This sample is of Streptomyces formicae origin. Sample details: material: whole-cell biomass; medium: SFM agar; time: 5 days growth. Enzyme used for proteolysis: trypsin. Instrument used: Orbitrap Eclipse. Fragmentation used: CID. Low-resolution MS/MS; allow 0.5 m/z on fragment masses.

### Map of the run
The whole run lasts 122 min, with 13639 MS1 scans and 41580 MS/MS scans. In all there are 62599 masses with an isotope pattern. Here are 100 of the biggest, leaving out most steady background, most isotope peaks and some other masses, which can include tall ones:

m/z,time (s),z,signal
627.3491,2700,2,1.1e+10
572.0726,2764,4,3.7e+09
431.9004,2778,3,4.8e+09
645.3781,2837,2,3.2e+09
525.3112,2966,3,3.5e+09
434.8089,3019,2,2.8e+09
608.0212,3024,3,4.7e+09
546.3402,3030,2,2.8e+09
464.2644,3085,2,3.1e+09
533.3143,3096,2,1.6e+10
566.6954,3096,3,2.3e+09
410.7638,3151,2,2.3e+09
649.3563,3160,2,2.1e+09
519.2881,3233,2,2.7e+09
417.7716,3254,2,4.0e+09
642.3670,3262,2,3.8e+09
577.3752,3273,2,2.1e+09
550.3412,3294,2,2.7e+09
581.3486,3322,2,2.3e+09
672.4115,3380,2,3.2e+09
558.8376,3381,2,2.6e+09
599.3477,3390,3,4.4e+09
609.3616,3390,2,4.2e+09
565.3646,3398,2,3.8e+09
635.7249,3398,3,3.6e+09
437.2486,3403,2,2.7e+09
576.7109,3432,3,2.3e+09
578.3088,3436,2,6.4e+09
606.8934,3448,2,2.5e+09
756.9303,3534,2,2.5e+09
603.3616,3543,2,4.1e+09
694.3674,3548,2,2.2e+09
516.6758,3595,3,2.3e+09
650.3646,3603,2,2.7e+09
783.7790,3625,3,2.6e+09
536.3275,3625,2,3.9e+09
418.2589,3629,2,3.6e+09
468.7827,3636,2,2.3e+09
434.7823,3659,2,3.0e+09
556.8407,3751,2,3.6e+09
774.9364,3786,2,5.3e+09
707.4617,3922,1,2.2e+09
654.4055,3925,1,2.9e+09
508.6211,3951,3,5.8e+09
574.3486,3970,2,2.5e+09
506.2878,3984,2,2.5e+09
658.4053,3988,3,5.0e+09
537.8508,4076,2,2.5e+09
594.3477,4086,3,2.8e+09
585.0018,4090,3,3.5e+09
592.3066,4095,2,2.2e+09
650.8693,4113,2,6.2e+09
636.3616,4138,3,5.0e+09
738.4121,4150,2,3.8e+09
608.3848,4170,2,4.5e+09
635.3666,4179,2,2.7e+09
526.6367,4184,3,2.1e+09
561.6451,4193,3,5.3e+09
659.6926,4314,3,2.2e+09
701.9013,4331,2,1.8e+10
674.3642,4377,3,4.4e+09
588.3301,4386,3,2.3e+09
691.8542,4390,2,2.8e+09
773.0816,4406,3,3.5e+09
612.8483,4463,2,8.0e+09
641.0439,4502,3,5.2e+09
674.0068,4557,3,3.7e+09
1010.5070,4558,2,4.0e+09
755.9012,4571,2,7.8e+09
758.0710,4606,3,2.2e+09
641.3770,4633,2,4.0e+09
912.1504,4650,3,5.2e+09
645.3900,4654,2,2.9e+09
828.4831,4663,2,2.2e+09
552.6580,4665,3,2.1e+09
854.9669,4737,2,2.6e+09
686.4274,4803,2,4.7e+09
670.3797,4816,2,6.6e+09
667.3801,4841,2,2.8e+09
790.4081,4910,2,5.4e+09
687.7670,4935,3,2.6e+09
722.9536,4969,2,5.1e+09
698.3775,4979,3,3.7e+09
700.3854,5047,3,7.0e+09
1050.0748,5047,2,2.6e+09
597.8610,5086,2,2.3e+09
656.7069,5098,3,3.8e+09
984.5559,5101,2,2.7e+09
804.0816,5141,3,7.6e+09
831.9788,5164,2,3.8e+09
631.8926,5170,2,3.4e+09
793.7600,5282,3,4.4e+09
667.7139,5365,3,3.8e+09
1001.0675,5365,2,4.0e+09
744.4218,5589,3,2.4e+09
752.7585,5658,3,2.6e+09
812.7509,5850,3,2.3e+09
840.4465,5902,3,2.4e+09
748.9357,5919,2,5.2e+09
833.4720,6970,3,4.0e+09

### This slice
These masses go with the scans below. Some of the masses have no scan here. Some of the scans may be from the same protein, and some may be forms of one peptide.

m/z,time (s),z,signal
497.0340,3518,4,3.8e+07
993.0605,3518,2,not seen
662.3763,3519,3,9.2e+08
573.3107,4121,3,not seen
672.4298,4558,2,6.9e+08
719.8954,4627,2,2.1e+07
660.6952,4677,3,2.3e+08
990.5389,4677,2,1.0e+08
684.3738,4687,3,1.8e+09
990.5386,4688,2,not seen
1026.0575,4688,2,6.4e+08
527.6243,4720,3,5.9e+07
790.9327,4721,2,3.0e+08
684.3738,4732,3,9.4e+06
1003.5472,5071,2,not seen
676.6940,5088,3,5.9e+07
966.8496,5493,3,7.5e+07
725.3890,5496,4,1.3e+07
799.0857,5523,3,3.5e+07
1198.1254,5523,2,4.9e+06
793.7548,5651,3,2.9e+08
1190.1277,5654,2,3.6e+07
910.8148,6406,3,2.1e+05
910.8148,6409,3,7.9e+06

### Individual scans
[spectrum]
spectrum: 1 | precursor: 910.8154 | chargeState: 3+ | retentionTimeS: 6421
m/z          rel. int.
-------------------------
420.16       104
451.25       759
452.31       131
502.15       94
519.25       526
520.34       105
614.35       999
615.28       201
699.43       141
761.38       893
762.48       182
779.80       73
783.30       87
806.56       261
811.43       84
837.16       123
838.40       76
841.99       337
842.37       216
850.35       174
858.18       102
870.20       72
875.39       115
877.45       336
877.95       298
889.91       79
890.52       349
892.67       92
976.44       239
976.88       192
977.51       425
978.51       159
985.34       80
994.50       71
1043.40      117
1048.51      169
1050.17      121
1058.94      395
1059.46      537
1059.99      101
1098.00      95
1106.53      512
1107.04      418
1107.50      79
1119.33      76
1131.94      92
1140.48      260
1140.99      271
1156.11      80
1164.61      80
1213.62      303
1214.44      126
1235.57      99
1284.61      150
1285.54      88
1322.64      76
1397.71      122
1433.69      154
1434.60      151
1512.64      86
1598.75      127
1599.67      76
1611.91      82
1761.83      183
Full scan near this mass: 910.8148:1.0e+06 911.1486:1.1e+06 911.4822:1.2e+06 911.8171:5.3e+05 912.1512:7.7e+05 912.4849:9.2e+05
Leading candidate: QAGYVPGEQIGLALDVAASEFYK[+304.2071]
ID confidence: high
From: Enolase (eno, A0A291Q9C5)
Marked peaks:
614.35 → y2
761.38 → y3
451.25 → y1
1059.46 → b21^2+
519.25 → b5
1106.53 → y18^2+
977.51 → y5
890.52 → y4
841.99 → b17^2+
877.45 → b18^2+
1213.62 → b12
1140.99 → b22^2+
806.56 → b16^2+
976.44 → b20-18^2+
615.28 → y2 13C
762.48 → y3 13C
1048.51 → y6
978.51 → y5 13C
1284.61 → b13
699.43 → b14^2+
452.31 → y1 13C
1214.44 → b12 13C
1397.71 → b14
1050.17 → b21-18^2+
1043.40 → b10
520.34 → b5 13C
420.16 → b4
502.15 → b5-17
1285.54 → b13 13C
1512.64 → b15
1611.91 → b16
985.34 → b20^2+
1156.11 → y19^2+

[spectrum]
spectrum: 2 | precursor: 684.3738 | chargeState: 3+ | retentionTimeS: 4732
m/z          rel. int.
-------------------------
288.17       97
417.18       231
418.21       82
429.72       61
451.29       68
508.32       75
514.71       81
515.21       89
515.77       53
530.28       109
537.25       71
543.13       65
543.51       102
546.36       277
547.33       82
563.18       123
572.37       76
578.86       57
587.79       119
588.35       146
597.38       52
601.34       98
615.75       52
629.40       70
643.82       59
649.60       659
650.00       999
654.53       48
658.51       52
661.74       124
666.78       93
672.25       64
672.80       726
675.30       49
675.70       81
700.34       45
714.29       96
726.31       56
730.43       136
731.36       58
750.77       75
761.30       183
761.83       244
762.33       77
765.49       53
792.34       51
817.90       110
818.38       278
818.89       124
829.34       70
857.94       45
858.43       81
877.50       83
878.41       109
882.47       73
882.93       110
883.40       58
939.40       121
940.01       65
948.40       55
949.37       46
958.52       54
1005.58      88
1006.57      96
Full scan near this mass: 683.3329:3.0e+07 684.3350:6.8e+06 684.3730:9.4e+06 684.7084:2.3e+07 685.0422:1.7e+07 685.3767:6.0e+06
Leading candidate: [+304.2071]-AAVPSGASTGAFEAIELR
ID confidence: high
From: Enolase (eno, A0A291Q9C5)
Marked peaks:
818.38 → b15^2+
546.36 → b3
761.83 → b14^2+
417.18 → y3
730.43 → y6 or b5
661.74 → y13^2+ or b12^2+
587.79 → b11^2+
882.93 → b16^2+
530.28 → y4
543.51 → b10-18^2+
601.34 → y5
288.17 → y2
1005.58 → y9
877.50 → y7
418.21 → y3 13C
547.33 → b3 13C
858.43 → b7
948.40 → y8
597.38 → y11^2+

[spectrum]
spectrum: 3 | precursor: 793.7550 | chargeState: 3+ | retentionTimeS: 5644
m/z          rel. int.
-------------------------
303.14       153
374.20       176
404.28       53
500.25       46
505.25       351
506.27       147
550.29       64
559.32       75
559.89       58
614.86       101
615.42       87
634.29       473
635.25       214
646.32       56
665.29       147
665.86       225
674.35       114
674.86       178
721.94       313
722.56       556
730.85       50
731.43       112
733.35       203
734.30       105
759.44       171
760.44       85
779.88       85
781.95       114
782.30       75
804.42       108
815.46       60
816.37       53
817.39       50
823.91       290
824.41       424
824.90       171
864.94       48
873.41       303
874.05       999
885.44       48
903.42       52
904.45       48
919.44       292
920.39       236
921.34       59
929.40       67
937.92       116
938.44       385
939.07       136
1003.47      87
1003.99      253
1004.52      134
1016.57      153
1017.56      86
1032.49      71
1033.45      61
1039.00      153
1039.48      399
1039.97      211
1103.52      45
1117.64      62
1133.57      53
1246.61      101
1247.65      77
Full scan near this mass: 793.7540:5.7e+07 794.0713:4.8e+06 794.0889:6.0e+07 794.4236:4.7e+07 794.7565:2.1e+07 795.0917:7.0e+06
Leading candidate: [+304.2071]-VNQIGSLTETLDAVEMAQR
ID confidence: high
From: Enolase (eno, A0A291Q9C5)
Marked peaks:
634.29 → y5
824.41 → b13^2+
1039.48 → b17^2+
938.44 → b15^2+
505.25 → y4
721.94 → b11-18^2+
873.41 → b14^2+
919.44 → y8
1003.99 → b16^2+
635.25 → y5 13C
733.35 → y6
674.86 → b10^2+
374.20 → y3
759.44 → b4
303.14 → y2
1016.57 → b7
506.27 → y4 13C
804.42 → y7
734.30 → y6 13C
614.86 → b9-18^2+
1246.61 → b9
1017.56 → b7 13C
760.44 → b4 13C
1247.65 → b9 13C
782.30 → y14^2+
1032.49 → y9
1117.64 → b8
646.32 → b3
404.28 → b1
1133.57 → y10
903.42 → b6
885.44 → b6-18
500.25 → b2-18
1103.52 → b18^2+

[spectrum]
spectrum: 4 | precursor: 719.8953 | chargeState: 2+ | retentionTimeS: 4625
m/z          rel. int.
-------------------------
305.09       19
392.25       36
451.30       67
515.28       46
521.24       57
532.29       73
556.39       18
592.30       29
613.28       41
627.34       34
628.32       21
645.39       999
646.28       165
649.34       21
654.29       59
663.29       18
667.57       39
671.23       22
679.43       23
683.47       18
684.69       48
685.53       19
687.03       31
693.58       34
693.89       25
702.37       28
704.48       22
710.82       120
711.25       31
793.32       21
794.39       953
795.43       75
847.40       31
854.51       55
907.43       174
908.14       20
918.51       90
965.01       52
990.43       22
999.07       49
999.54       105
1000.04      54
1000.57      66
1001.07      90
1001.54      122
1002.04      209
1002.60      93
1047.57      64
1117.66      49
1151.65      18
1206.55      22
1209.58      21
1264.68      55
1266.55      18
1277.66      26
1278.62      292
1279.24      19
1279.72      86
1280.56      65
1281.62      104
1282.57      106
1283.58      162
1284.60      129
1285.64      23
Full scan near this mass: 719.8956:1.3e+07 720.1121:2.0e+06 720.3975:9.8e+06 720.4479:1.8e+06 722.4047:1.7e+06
Leading candidate: [+304.2071]-SEASDLPLFR
ID confidence: high
From: Enolase (eno, A0A291Q9C5)
Marked peaks:
645.39 → y5
794.39 → b5
907.43 → b6
646.28 → y5 13C
710.82 → precursor-18^2+
918.51 → y8
795.43 → b5 13C
532.29 → y4
1047.57 → y9
521.24 → b2
1264.68 → b9
1117.66 → b8
392.25 → b1
627.34 → y5-18
847.40 → y7
592.30 → b3
679.43 → b4

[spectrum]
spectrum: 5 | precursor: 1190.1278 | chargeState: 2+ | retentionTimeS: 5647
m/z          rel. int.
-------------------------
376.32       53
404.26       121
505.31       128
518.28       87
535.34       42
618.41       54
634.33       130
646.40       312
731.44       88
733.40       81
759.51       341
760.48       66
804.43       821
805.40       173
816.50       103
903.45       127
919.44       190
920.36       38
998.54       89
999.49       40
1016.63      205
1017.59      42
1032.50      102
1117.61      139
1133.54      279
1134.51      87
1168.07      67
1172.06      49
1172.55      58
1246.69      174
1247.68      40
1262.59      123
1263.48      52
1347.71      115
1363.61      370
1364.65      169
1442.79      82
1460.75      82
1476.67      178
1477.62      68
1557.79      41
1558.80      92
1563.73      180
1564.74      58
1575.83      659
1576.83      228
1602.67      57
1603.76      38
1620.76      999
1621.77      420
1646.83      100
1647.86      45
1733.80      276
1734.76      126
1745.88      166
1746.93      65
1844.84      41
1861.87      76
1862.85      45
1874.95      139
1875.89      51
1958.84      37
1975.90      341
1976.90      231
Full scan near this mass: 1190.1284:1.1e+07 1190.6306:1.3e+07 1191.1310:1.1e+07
Same neutral mass as scan 3, in a different charge state and at about the same time. Recurring here: that scan's b9, y4, y5, y6, y7, y8, y9 and y10.
Leading candidate: [+304.2071]-VNQIGSLTETLDAVEMAQR
ID confidence: high
From: Enolase (eno, A0A291Q9C5)
Marked peaks:
1620.76 → y15
804.43 → y7
1575.83 → b12
1621.77 → y15 13C
1363.61 → y12
759.51 → b4
1975.90 → y18
646.40 → b3
1133.54 → y10
1733.80 → y16
1976.90 → y18 13C
1576.83 → b12 13C
1016.63 → b7
919.44 → y8
1563.73 → y14
1476.67 → y13
1246.69 → b9
805.40 → y7 13C
1364.65 → y12 13C
1745.88 → b14
1117.61 → b8
1874.95 → b15
634.33 → y5
505.31 → y4
903.45 → b6
1734.76 → y16 13C
1262.59 → y11
404.26 → b1
1347.71 → b10
816.50 → b5
1032.50 → y9
1646.83 → b13
1558.80 → b12-17
998.54 → b7-18
731.44 → a4
518.28 → b2
1134.51 → y10 13C
1442.79 → b11-18
1460.75 → b11
733.40 → y6
1861.87 → y17
1477.62 → y13 13C
760.48 → b4 13C
1746.93 → b14 13C
1564.74 → y14 13C
1602.67 → y15-18
618.41 → a3
376.32 → a1
1263.48 → y11 13C
1875.89 → b15 13C
1647.86 → b13 13C
1862.85 → y17 13C
1017.59 → b7 13C
1557.79 → b12-18
1844.84 → y17-17
1247.68 → b9 13C
920.36 → y8 13C
1958.84 → y18-17

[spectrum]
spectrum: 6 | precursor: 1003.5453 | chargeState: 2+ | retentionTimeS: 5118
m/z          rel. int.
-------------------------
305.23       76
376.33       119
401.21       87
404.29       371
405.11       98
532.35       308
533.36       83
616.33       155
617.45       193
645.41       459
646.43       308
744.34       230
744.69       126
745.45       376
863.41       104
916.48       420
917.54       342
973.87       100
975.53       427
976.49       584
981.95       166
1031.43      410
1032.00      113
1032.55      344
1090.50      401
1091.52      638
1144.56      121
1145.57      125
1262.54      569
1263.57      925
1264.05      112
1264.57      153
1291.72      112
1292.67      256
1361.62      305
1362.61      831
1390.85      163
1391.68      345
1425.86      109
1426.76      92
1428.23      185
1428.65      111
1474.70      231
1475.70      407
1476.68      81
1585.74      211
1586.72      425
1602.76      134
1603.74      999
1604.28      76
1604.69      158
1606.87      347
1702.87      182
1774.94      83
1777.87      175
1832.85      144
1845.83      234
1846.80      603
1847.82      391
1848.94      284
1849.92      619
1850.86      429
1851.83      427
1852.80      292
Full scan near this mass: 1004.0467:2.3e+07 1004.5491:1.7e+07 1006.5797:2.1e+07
Leading candidate: [+304.2071]-VQIVGDDLFVTNPER
ID confidence: high
From: Enolase (eno, A0A291Q9C5)
Marked peaks:
1262.54 → y11
645.41 → b3
975.53 → y8
916.48 → b6
1031.43 → b7
1090.50 → y9
404.29 → b1
532.35 → b2
1361.62 → y12
1474.70 → y13
744.34 → b4
1585.74 → y14-17
617.45 → a3
1702.87 → b13
1390.85 → b10
616.33 → y5
1602.76 → y14
1144.56 → b8
376.33 → a1
1291.72 → b9
405.11 → b1 13C
401.21 → y3
533.36 → b2 13C

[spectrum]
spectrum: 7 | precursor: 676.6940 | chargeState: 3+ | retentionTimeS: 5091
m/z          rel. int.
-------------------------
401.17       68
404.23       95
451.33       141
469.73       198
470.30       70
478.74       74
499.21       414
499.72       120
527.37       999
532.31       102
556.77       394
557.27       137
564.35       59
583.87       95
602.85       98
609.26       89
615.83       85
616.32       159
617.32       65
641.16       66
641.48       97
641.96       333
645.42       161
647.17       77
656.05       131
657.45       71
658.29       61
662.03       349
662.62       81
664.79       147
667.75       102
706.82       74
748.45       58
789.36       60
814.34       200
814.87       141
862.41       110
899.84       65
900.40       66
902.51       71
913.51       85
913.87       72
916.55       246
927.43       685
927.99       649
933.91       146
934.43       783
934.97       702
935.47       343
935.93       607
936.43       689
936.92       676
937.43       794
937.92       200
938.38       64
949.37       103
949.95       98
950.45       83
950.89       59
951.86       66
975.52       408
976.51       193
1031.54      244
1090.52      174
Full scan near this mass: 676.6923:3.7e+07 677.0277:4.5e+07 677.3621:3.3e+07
Leading candidate: [+304.2071]-VQIVGDDLFVTNPER with a sodium ion in place of a proton (+21.982 Da) (unlocalised)
ID confidence: low
From: Enolase (eno, A0A291Q9C5), if the peptide is right
Marked peaks:
527.37 → b7^2+
927.43 → b14^2+
975.52 → y8
814.34 → b12^2+
976.51 → y8 13C
1090.52 → y9
645.42 → b3
616.32 → y5
862.41 → y7
532.31 → b2
404.23 → b1
583.87 → b8^2+
706.82 → b10^2+
657.45 → b9^2+
401.17 → y3
617.32 → y5 13C
748.45 → b11-18^2+

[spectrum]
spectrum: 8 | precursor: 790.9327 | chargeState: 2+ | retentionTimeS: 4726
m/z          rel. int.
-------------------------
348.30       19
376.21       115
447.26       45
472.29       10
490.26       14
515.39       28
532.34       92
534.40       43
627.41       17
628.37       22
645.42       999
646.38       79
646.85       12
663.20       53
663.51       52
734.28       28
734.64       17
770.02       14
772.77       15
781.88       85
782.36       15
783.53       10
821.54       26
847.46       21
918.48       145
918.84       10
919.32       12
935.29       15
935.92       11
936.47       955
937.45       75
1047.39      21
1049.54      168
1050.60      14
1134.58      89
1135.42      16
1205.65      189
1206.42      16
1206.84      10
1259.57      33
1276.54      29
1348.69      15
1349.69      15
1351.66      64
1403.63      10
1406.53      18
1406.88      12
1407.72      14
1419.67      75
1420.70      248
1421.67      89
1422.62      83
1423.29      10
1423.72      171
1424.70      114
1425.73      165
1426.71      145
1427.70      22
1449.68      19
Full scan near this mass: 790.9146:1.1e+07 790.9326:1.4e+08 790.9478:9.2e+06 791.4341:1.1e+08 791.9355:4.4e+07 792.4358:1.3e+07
Compared with scan 4, the neutral mass is about 142.07 Da heavier. Recurring here: that scan's y4, y5, y7 and y8. Shifted by that mass: scan 4's b1 to 534.40 (b3 here), b2 to 663.51 (b4 here), b3 to 734.28 (b5 here), b4 to 821.54 (b6 here), b5 to 936.47 (b7 here).
Leading candidate: [+304.2071]-AASEASDLPLFR
ID confidence: high
From: Enolase (eno, A0A291Q9C5)
Marked peaks:
645.42 → y5
936.47 → b7
1205.65 → y11
1049.54 → b8
918.48 → y8
376.21 → b1
532.34 → y4
1134.58 → y10
781.88 → precursor-18^2+
937.45 → b7 13C
663.51 → b4
447.26 → b2
534.40 → b3
1259.57 → b10
734.28 → b5
821.54 → b6
628.37 → y5-17
847.46 → y7
1135.42 → y10 13C
1050.60 → b8 13C

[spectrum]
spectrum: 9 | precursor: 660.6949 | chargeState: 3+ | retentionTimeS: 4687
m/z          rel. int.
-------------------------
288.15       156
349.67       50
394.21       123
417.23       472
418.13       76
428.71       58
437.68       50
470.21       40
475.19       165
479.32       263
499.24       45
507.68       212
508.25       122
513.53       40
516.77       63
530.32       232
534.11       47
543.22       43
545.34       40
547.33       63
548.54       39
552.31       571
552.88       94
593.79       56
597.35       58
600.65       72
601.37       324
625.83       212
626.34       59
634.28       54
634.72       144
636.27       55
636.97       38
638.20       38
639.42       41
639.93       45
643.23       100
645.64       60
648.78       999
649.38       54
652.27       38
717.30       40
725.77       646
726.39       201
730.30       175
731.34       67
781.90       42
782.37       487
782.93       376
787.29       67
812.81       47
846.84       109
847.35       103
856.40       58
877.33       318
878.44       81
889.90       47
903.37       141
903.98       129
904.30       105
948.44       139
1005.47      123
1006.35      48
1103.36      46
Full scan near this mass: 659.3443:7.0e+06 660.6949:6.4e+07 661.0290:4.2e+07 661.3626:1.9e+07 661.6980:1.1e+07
Relative to scan 2, the neutral mass is about 71.04 Da lighter. Shared peaks include that scan's y2, y3, y4, y5, y7, y8, y9 and y11^2+. Moved by the same mass, divided by the ion's charge: that scan's b11^2+ to 552.31 (b10^2+ here), b15^2+ to 782.37 (b14^2+ here).
Leading candidate: [+304.2071]-AVPSGASTGAFEAIELR
ID confidence: high
From: Enolase (eno, A0A291Q9C5)
Marked peaks:
725.77 → b13^2+
552.31 → b10^2+
782.37 → b14^2+
417.23 → y3
601.37 → y5
877.33 → y7
479.32 → b8-18^2+
530.32 → y4
507.68 → b9-18^2+
625.83 → b11^2+
730.30 → y6
475.19 → b2 or y8^2+
288.15 → y2
903.37 → b16^2+
948.44 → y8
394.21 → b6^2+
1005.47 → y9
846.84 → b15^2+
878.44 → y7 13C
418.13 → y3 13C
731.34 → y6 13C
516.77 → b9^2+
856.40 → b7-18
597.35 → y11^2+
1006.35 → y9 13C
543.22 → b10-18^2+

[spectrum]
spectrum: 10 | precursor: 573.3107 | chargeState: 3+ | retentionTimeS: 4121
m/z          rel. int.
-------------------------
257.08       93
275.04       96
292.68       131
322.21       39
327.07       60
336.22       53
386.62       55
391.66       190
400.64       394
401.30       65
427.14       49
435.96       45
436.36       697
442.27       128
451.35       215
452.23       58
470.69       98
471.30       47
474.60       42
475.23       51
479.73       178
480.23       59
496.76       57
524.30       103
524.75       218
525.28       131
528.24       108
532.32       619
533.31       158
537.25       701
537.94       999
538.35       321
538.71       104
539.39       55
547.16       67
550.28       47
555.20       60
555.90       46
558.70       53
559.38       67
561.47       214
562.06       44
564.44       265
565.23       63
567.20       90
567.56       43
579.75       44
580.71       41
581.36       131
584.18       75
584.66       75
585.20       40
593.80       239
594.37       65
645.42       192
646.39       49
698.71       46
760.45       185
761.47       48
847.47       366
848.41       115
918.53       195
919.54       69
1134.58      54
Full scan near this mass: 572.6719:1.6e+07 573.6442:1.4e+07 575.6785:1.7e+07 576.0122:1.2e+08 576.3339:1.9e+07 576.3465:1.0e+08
Compared with scan 8, this peptide measures about 137.06 Da heavier. Recurring here: that scan's y4, y5, y7, y8 and y10.
Leading candidate: [+304.2071]-HAASEASDLPLFR
ID confidence: high
From: Enolase (eno, A0A291Q9C5)
Marked peaks:
537.25 → b8^2+
436.36 → b6^2+
532.32 → y4
400.64 → b5^2+
847.47 → y7
593.80 → b9^2+
524.75 → y9^2+
918.53 → y8
645.42 → y5
760.45 → y6
479.73 → b7^2+
533.31 → y4 13C
292.68 → b3^2+
442.27 → b1
848.41 → y7 13C
528.24 → b8-18^2+
470.69 → b7-18^2+
257.08 → b2^2+
919.54 → y8 13C
1134.58 → y10
336.22 → b4^2+
646.39 → y5 13C
761.47 → y6 13C
322.21 → y2

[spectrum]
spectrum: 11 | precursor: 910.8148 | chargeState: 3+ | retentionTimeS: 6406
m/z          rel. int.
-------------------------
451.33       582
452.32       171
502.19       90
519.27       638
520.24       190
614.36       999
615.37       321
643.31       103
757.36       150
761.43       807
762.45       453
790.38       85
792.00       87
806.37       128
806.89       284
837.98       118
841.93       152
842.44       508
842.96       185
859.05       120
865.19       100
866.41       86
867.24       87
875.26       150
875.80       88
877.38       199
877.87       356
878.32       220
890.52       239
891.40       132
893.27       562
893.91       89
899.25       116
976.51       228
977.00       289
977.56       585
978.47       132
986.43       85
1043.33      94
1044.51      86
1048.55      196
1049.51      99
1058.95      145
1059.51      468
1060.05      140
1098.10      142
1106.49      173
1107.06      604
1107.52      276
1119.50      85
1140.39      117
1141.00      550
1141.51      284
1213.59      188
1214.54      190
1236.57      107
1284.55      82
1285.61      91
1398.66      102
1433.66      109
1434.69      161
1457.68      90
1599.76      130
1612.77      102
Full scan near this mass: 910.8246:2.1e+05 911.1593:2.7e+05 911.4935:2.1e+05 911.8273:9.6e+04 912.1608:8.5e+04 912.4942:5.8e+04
The same precursor as scan 1 and at about the same time. Shared peaks include that scan's b21^2+, b22^2+, y1, y2, y3, y4, y5 and y6.
Leading candidate: QAGYVPGEQIGLALDVAASEFYK[+304.2071]
ID confidence: high
From: Enolase (eno, A0A291Q9C5)
Marked peaks:
614.36 → y2
761.43 → y3
519.27 → b5
1107.06 → y18^2+
977.56 → y5
451.33 → y1
1141.00 → b22^2+
1059.51 → b21^2+
762.45 → y3 13C
877.87 → b18^2+
615.37 → y2 13C
890.52 → y4
976.51 → b20-18^2+
1048.55 → y6
520.24 → b5 13C
1213.59 → b12
452.32 → y1 13C
841.93 → b17^2+
757.36 → b15^2+
891.40 → y4 13C
978.47 → y5 13C
806.37 → b16^2+
643.31 → b13^2+
1049.51 → y6 13C
502.19 → b5-17
1119.50 → y7
1284.55 → b13

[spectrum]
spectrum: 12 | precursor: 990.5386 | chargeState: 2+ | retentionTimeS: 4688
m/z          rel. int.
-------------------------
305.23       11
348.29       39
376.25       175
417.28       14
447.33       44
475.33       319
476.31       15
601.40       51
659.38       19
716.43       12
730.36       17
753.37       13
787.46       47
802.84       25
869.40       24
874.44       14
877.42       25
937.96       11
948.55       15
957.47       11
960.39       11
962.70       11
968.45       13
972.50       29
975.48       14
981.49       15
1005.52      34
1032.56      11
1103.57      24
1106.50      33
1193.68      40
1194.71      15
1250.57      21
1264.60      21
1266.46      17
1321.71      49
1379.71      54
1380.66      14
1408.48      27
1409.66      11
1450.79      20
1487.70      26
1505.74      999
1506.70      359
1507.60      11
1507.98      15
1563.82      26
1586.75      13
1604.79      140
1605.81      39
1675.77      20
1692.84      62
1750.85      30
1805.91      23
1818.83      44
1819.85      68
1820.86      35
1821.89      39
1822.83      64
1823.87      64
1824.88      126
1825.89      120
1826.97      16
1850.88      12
Same neutral mass as scan 9, at another charge and at about the same time. Shared peaks include that scan's y3, y5, y6, y7 and y9.
Leading candidate: [+304.2071]-AVPSGASTGAFEAIELR
ID confidence: high
From: Enolase (eno, A0A291Q9C5)
Marked peaks:
1505.74 → y15
1506.70 → y15 13C
475.33 → b2
376.25 → b1
1604.79 → y16
1692.84 → b15
1379.71 → b12
601.40 → y5
1321.71 → y13
787.46 → b6
447.33 → a2
1193.68 → y11
348.29 → a1
1605.81 → y16 13C
1005.52 → y9
1106.50 → y10
1563.82 → b14
1487.70 → y15-18
802.84 → y16^2+
877.42 → y7
1103.57 → b10
1805.91 → b16
1250.57 → b11
1264.60 → y12
1450.79 → b13
659.38 → b4
730.36 → y6
1194.71 → y11 13C
476.31 → b2 13C
417.28 → y3
1380.66 → b12 13C
716.43 → b5
1032.56 → b9

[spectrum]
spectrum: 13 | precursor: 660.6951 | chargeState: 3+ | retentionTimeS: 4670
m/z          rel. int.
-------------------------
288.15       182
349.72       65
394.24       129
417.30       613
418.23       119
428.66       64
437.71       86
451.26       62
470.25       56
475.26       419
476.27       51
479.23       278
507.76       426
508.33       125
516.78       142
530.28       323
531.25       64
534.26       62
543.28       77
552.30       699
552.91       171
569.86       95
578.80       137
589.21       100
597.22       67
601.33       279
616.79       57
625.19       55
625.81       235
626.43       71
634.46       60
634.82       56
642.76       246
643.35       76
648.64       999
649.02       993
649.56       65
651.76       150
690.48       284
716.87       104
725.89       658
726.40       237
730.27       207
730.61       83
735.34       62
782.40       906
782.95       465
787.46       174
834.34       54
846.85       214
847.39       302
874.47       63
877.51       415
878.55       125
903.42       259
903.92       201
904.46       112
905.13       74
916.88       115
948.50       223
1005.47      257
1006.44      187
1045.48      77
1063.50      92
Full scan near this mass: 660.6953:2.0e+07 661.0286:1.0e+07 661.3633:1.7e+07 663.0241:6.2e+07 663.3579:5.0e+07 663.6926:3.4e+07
The same precursor as scan 9 and at about the same time. Shared peaks include scan 9's y3, y4, y5, y6, y7, y8, y9 and y11^2+.
Leading candidate: [+304.2071]-AVPSGASTGAFEAIELR
ID confidence: high
From: Enolase (eno, A0A291Q9C5)
Marked peaks:
782.40 → b14^2+
552.30 → b10^2+
725.89 → b13^2+
417.30 → y3
507.76 → b9-18^2+
475.26 → b2
877.51 → y7
530.28 → y4
847.39 → b15^2+
690.48 → b12^2+
601.33 → y5
479.23 → b8-18^2+
903.42 → b16^2+
1005.47 → y9
625.81 → b11^2+
948.50 → y8
730.27 → y6
1006.44 → y9 13C
288.15 → y2
787.46 → b6
516.78 → b9^2+
878.55 → y7 13C
418.23 → y3 13C
716.87 → b13-18^2+
543.28 → b10-18^2+
597.22 → y11^2+
531.25 → y4 13C
874.47 → b7
616.79 → b11-18^2+
476.27 → b2 13C

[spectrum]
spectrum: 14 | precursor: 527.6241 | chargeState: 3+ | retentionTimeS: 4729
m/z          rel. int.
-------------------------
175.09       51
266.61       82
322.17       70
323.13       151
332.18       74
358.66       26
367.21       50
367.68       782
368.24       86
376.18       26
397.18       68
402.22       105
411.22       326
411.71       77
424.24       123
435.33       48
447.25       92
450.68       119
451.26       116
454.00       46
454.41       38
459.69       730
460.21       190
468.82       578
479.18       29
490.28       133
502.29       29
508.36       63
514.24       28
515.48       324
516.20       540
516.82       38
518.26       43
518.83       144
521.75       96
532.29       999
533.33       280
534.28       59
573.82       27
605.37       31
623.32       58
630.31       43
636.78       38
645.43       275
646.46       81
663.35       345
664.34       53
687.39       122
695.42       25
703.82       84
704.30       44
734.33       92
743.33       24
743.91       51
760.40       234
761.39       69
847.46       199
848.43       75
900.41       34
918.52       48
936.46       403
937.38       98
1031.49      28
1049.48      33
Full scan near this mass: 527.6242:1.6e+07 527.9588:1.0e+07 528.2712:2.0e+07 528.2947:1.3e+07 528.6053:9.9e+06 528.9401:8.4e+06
The same neutral mass as scan 8, in a different charge state and at about the same time. The peaks in common include that scan's b4, b5, b7, b8, y4, y5, y7 and y8.
Leading candidate: [+304.2071]-AASEASDLPLFR
ID confidence: high
From: Enolase (eno, A0A291Q9C5)
Marked peaks:
532.29 → y4
367.68 → b5^2+
459.69 → y8^2+ or b7-18^2+
468.82 → b7^2+
516.20 → b8-18^2+ or b3-18
936.46 → b7
663.35 → b4
411.22 → b6^2+
533.33 → y4 13C
645.43 → y5
760.40 → y6
847.46 → y7
323.13 → y5^2+ or b4-18^2+
424.24 → y7^2+
402.22 → b6-18^2+
937.38 → b7 13C
521.75 → precursor-18^3+
734.33 → b5
447.25 → b2
703.82 → b11^2+
266.61 → y4^2+
646.46 → y5 13C
848.43 → y7 13C
322.17 → y2
761.39 → y6 13C
664.34 → b4 13C
175.09 → y1
435.33 → y3
918.52 → y8
630.31 → b10^2+
1049.48 → b8
1031.49 → b8-18
573.82 → b9^2+
376.18 → b1

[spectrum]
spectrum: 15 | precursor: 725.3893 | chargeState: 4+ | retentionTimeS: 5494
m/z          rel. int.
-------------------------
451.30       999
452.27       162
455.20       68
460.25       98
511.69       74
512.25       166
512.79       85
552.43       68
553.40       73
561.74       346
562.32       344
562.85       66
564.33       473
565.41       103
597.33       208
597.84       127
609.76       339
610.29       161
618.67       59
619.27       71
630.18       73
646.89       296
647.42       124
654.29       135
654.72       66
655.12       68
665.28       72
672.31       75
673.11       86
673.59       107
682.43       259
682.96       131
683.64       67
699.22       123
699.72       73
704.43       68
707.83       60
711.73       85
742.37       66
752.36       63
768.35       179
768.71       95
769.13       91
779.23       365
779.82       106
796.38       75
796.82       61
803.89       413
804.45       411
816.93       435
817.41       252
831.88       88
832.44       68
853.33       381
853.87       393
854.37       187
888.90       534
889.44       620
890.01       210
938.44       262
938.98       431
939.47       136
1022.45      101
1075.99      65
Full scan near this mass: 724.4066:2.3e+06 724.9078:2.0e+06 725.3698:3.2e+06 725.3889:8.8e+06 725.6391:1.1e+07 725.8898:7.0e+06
Leading candidate: [+304.2071]-SGETEDVTIADLAVAVNC[+57.0215]GQIK[+304.2071]
ID confidence: high
From: Enolase (eno, A0A291Q9C5)
Marked peaks:
451.30 → y1
889.44 → b15^2+
564.33 → y2
803.89 → b13^2+
853.87 → b14^2+
646.89 → y9^2+
938.44 → b16^2+
682.43 → y10^2+
597.33 → y8^2+
768.35 → b12^2+
512.25 → y6^2+ or b7^2+
452.27 → y1 13C
565.41 → y2 13C
1022.45 → b7
831.88 → y13^2+
711.73 → b11^2+
796.38 → y12^2+

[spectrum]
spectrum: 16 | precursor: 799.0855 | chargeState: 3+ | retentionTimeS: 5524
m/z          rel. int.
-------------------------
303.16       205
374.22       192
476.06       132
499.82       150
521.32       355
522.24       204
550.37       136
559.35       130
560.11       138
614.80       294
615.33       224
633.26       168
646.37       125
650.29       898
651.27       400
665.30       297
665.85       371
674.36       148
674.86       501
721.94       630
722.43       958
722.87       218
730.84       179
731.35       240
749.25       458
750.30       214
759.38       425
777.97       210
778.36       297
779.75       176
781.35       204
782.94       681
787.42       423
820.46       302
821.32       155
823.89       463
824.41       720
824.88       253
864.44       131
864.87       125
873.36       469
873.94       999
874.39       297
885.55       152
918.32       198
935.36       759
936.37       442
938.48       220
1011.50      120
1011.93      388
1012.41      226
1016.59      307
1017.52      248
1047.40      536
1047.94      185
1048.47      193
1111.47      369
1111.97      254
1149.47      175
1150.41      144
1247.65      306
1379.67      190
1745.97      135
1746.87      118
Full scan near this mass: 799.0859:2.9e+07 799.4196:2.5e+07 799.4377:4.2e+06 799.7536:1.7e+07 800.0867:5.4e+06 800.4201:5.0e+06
Compared with scan 3, this peptide measures about 15.99 Da heavier. Shared peaks include scan 3's b3, b4, b7, b10^2+, b13^2+, b15^2+, y2 and y3. Moved by the same mass, divided by the ion's charge: that scan's b16^2+ to 1011.93, b17^2+ to 1047.40, b18^2+ to 1111.47, y4 to 521.32, y5 to 650.29.
Leading candidate: [+304.2071]-VNQIGSLTETLDAVEM[+15.9949]AQR
ID confidence: high
From: Enolase (eno, A0A291Q9C5)
Marked peaks:
873.94 → b14^2+
650.29 → y5
935.36 → y8
824.41 → b13^2+
721.94 → b11-18^2+
1047.40 → b17^2+
674.86 → b10^2+
749.25 → y6
936.37 → y8 13C
759.38 → b4
651.27 → y5 13C
1011.93 → b16^2+
1111.47 → b18^2+
521.32 → y4
1016.59 → b7
820.46 → y7
665.30 → b10-18^2+
614.80 → b9-18^2+
1017.52 → b7 13C
938.48 → b15^2+
750.30 → y6 13C
303.16 → y2
781.35 → y14-18^2+
918.32 → y8-17
374.22 → y3
1379.67 → y12
730.84 → b11^2+
1149.47 → y10
633.26 → y5-17
821.32 → y7 13C
885.55 → b6-18
1150.41 → y10 13C
1745.97 → b14
864.44 → b14-18^2+
559.35 → b8^2+
646.37 → b3
1746.87 → b14 13C

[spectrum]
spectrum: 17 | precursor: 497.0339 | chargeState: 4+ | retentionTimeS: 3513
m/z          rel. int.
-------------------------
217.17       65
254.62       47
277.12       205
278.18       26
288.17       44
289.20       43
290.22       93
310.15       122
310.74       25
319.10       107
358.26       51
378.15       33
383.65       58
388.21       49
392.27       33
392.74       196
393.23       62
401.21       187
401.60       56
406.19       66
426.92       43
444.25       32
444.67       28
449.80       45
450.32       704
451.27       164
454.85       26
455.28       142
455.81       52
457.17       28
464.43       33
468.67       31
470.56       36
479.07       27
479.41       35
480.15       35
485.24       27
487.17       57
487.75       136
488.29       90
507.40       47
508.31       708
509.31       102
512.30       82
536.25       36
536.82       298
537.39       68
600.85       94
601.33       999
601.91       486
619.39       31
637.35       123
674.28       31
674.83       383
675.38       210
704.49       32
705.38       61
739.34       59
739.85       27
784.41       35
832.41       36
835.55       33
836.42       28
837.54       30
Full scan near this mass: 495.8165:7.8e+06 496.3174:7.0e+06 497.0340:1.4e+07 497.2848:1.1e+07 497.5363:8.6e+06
Leading candidate: [+304.2071]-DGK[+304.2071]YEFEGK[+304.2071]
ID confidence: high
From: Enolase (eno, A0A291Q9C5)
Marked peaks:
601.33 → b5^2+
508.31 → y2
674.83 → b6^2+
536.82 → b4^2+
392.74 → y4^2+
455.28 → b3^2+
637.35 → y3
319.10 → y3^2+
509.31 → y2 13C
784.41 → y4
619.39 → y3-18

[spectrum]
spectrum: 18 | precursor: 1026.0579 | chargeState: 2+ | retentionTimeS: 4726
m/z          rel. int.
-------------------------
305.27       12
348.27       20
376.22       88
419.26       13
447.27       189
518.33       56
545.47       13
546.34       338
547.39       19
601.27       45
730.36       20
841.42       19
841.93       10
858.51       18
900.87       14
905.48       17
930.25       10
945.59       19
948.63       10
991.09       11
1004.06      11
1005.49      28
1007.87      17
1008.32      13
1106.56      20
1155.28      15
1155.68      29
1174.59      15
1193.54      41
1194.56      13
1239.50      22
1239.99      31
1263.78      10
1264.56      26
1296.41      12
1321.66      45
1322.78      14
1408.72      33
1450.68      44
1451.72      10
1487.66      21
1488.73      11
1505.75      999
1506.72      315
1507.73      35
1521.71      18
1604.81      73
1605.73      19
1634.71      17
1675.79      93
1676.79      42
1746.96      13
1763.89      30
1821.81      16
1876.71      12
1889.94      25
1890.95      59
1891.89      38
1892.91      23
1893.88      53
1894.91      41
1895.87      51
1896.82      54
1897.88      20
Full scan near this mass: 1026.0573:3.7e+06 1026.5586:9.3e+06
Same neutral mass as scan 2, at another charge and at about the same time. The peaks in common include that scan's b3, b7, y5 and y9.
Leading candidate: [+304.2071]-AAVPSGASTGAFEAIELR
ID confidence: high
From: Enolase (eno, A0A291Q9C5)
Marked peaks:
1505.75 → y15
546.34 → b3
1506.72 → y15 13C
447.27 → b2
1675.79 → y17
376.22 → b1
1604.81 → y16
518.33 → a3
601.27 → y5
1450.68 → b13
1676.79 → y17 13C
1193.54 → y11
1408.72 → y14
1763.89 → b16
1005.49 → y9
1264.56 → y12
1487.66 → y15-18
1106.56 → y10
348.27 → a1
547.39 → b3 13C
1605.73 → y16 13C
1521.71 → b14
858.51 → b7
1174.59 → b11
1194.56 → y11 13C
419.26 → a2
1451.72 → b13 13C

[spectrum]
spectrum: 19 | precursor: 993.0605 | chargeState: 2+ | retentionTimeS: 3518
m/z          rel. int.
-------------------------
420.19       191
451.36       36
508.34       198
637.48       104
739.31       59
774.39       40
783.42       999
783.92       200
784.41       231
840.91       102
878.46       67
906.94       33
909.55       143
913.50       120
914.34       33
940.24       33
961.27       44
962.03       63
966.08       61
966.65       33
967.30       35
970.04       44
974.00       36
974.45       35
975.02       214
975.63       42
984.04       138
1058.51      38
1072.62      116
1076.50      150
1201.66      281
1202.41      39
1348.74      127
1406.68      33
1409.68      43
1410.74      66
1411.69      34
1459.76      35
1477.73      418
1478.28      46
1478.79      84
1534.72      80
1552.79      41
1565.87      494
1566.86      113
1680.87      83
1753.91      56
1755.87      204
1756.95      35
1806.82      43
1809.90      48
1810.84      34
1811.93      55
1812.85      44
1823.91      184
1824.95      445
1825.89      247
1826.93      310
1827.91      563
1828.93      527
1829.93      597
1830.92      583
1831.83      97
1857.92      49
Same neutral mass as scan 17, in a different charge state and at about the same time. Shared peaks include that scan's y2, y3 and y4.
Leading candidate: [+304.2071]-DGK[+304.2071]YEFEGK[+304.2071]
ID confidence: high
From: Enolase (eno, A0A291Q9C5)
Marked peaks:
783.42 → y8^2+
1565.87 → y8
1477.73 → b7
1201.66 → b5
784.41 → y4
508.34 → y2
420.19 → b1
1076.50 → y6
909.55 → b3
984.04 → precursor-18^2+
1348.74 → b6
913.50 → y5
1072.62 → b4
1566.86 → y8 13C
637.48 → y3
1534.72 → b8
774.39 → y8-18^2+
1058.51 → y6-18
451.36 → y1
1459.76 → b7-18
914.34 → y5 13C

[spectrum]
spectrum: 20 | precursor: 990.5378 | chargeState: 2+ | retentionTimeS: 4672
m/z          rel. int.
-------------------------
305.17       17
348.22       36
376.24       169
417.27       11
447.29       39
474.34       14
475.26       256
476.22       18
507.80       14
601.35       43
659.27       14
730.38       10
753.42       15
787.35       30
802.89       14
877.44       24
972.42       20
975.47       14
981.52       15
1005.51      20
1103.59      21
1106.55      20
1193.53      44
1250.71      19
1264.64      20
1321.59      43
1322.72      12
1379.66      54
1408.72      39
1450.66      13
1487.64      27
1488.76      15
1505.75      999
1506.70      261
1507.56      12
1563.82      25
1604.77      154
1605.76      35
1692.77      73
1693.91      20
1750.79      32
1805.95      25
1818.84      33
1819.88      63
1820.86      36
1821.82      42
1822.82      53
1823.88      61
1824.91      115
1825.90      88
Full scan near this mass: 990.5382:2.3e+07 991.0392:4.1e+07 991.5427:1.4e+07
Same precursor as scan 12 and at about the same time. Shared peaks include scan 12's y6, y7, y9, y11, y12, y13, y15 and y16.
Leading candidate: [+304.2071]-AVPSGASTGAFEAIELR
ID confidence: high
From: Enolase (eno, A0A291Q9C5)
Marked peaks:
1505.75 → y15
1506.70 → y15 13C
475.26 → b2
376.24 → b1
1604.77 → y16
1692.77 → b15
1379.66 → b12
1193.53 → y11
1321.59 → y13
601.35 → y5
1408.72 → y14
447.29 → a2
348.22 → a1
1605.76 → y16 13C
787.35 → b6
1487.64 → y15-18
1563.82 → b14
1805.95 → b16
877.44 → y7
1103.59 → b10
1005.51 → y9
1264.64 → y12
1693.91 → b15 13C
1250.71 → b11
476.22 → b2 13C
975.47 → b8
1450.66 → b13
1322.72 → y13 13C
417.27 → y3
730.38 → y6

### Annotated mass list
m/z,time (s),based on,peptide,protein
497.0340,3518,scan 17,[+304.2071]-DGK[+304.2071]YEFEGK[+304.2071],eno
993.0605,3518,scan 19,[+304.2071]-DGK[+304.2071]YEFEGK[+304.2071],eno
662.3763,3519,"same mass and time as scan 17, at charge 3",[+304.2071]-DGK[+304.2071]YEFEGK[+304.2071],eno
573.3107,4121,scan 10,[+304.2071]-HAASEASDLPLFR,eno
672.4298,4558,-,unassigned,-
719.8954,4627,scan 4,[+304.2071]-SEASDLPLFR,eno
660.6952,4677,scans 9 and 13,[+304.2071]-AVPSGASTGAFEAIELR,eno
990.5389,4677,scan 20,[+304.2071]-AVPSGASTGAFEAIELR,eno
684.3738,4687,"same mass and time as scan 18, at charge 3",[+304.2071]-AAVPSGASTGAFEAIELR,eno
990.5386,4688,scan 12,[+304.2071]-AVPSGASTGAFEAIELR,eno
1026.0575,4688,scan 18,[+304.2071]-AAVPSGASTGAFEAIELR,eno
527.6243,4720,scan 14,[+304.2071]-AASEASDLPLFR,eno
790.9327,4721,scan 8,[+304.2071]-AASEASDLPLFR,eno
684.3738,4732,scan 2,[+304.2071]-AAVPSGASTGAFEAIELR,eno
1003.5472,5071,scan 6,[+304.2071]-VQIVGDDLFVTNPER,eno
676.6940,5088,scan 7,[+304.2071]-VQIVGDDLFVTNPER + a sodium ion in place of a proton (+21.982 Da) (site open) (only a guess),"eno, if the peptide is right"
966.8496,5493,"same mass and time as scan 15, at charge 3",[+304.2071]-SGETEDVTIADLAVAVNC[+57.0215]GQIK[+304.2071],eno
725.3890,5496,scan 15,[+304.2071]-SGETEDVTIADLAVAVNC[+57.0215]GQIK[+304.2071],eno
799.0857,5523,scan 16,[+304.2071]-VNQIGSLTETLDAVEM[+15.9949]AQR,eno
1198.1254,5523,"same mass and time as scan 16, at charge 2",[+304.2071]-VNQIGSLTETLDAVEM[+15.9949]AQR,eno
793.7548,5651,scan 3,[+304.2071]-VNQIGSLTETLDAVEMAQR,eno
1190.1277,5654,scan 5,[+304.2071]-VNQIGSLTETLDAVEMAQR,eno
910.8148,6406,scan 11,QAGYVPGEQIGLALDVAASEFYK[+304.2071],eno
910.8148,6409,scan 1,QAGYVPGEQIGLALDVAASEFYK[+304.2071],eno

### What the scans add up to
- Scans 1, 2, 3, 4, 5, 6, 8, 9, 10, 11, 12, 13, 14, 15, 16, 17, 18, 19 and 20: 10 peptides of Enolase (eno, A0A291Q9C5). These scans cover residues 35-52, 120-132, 228-259, 305-319, 336-354 and 365-386 of its 426 residues. Scan 7 may belong here too.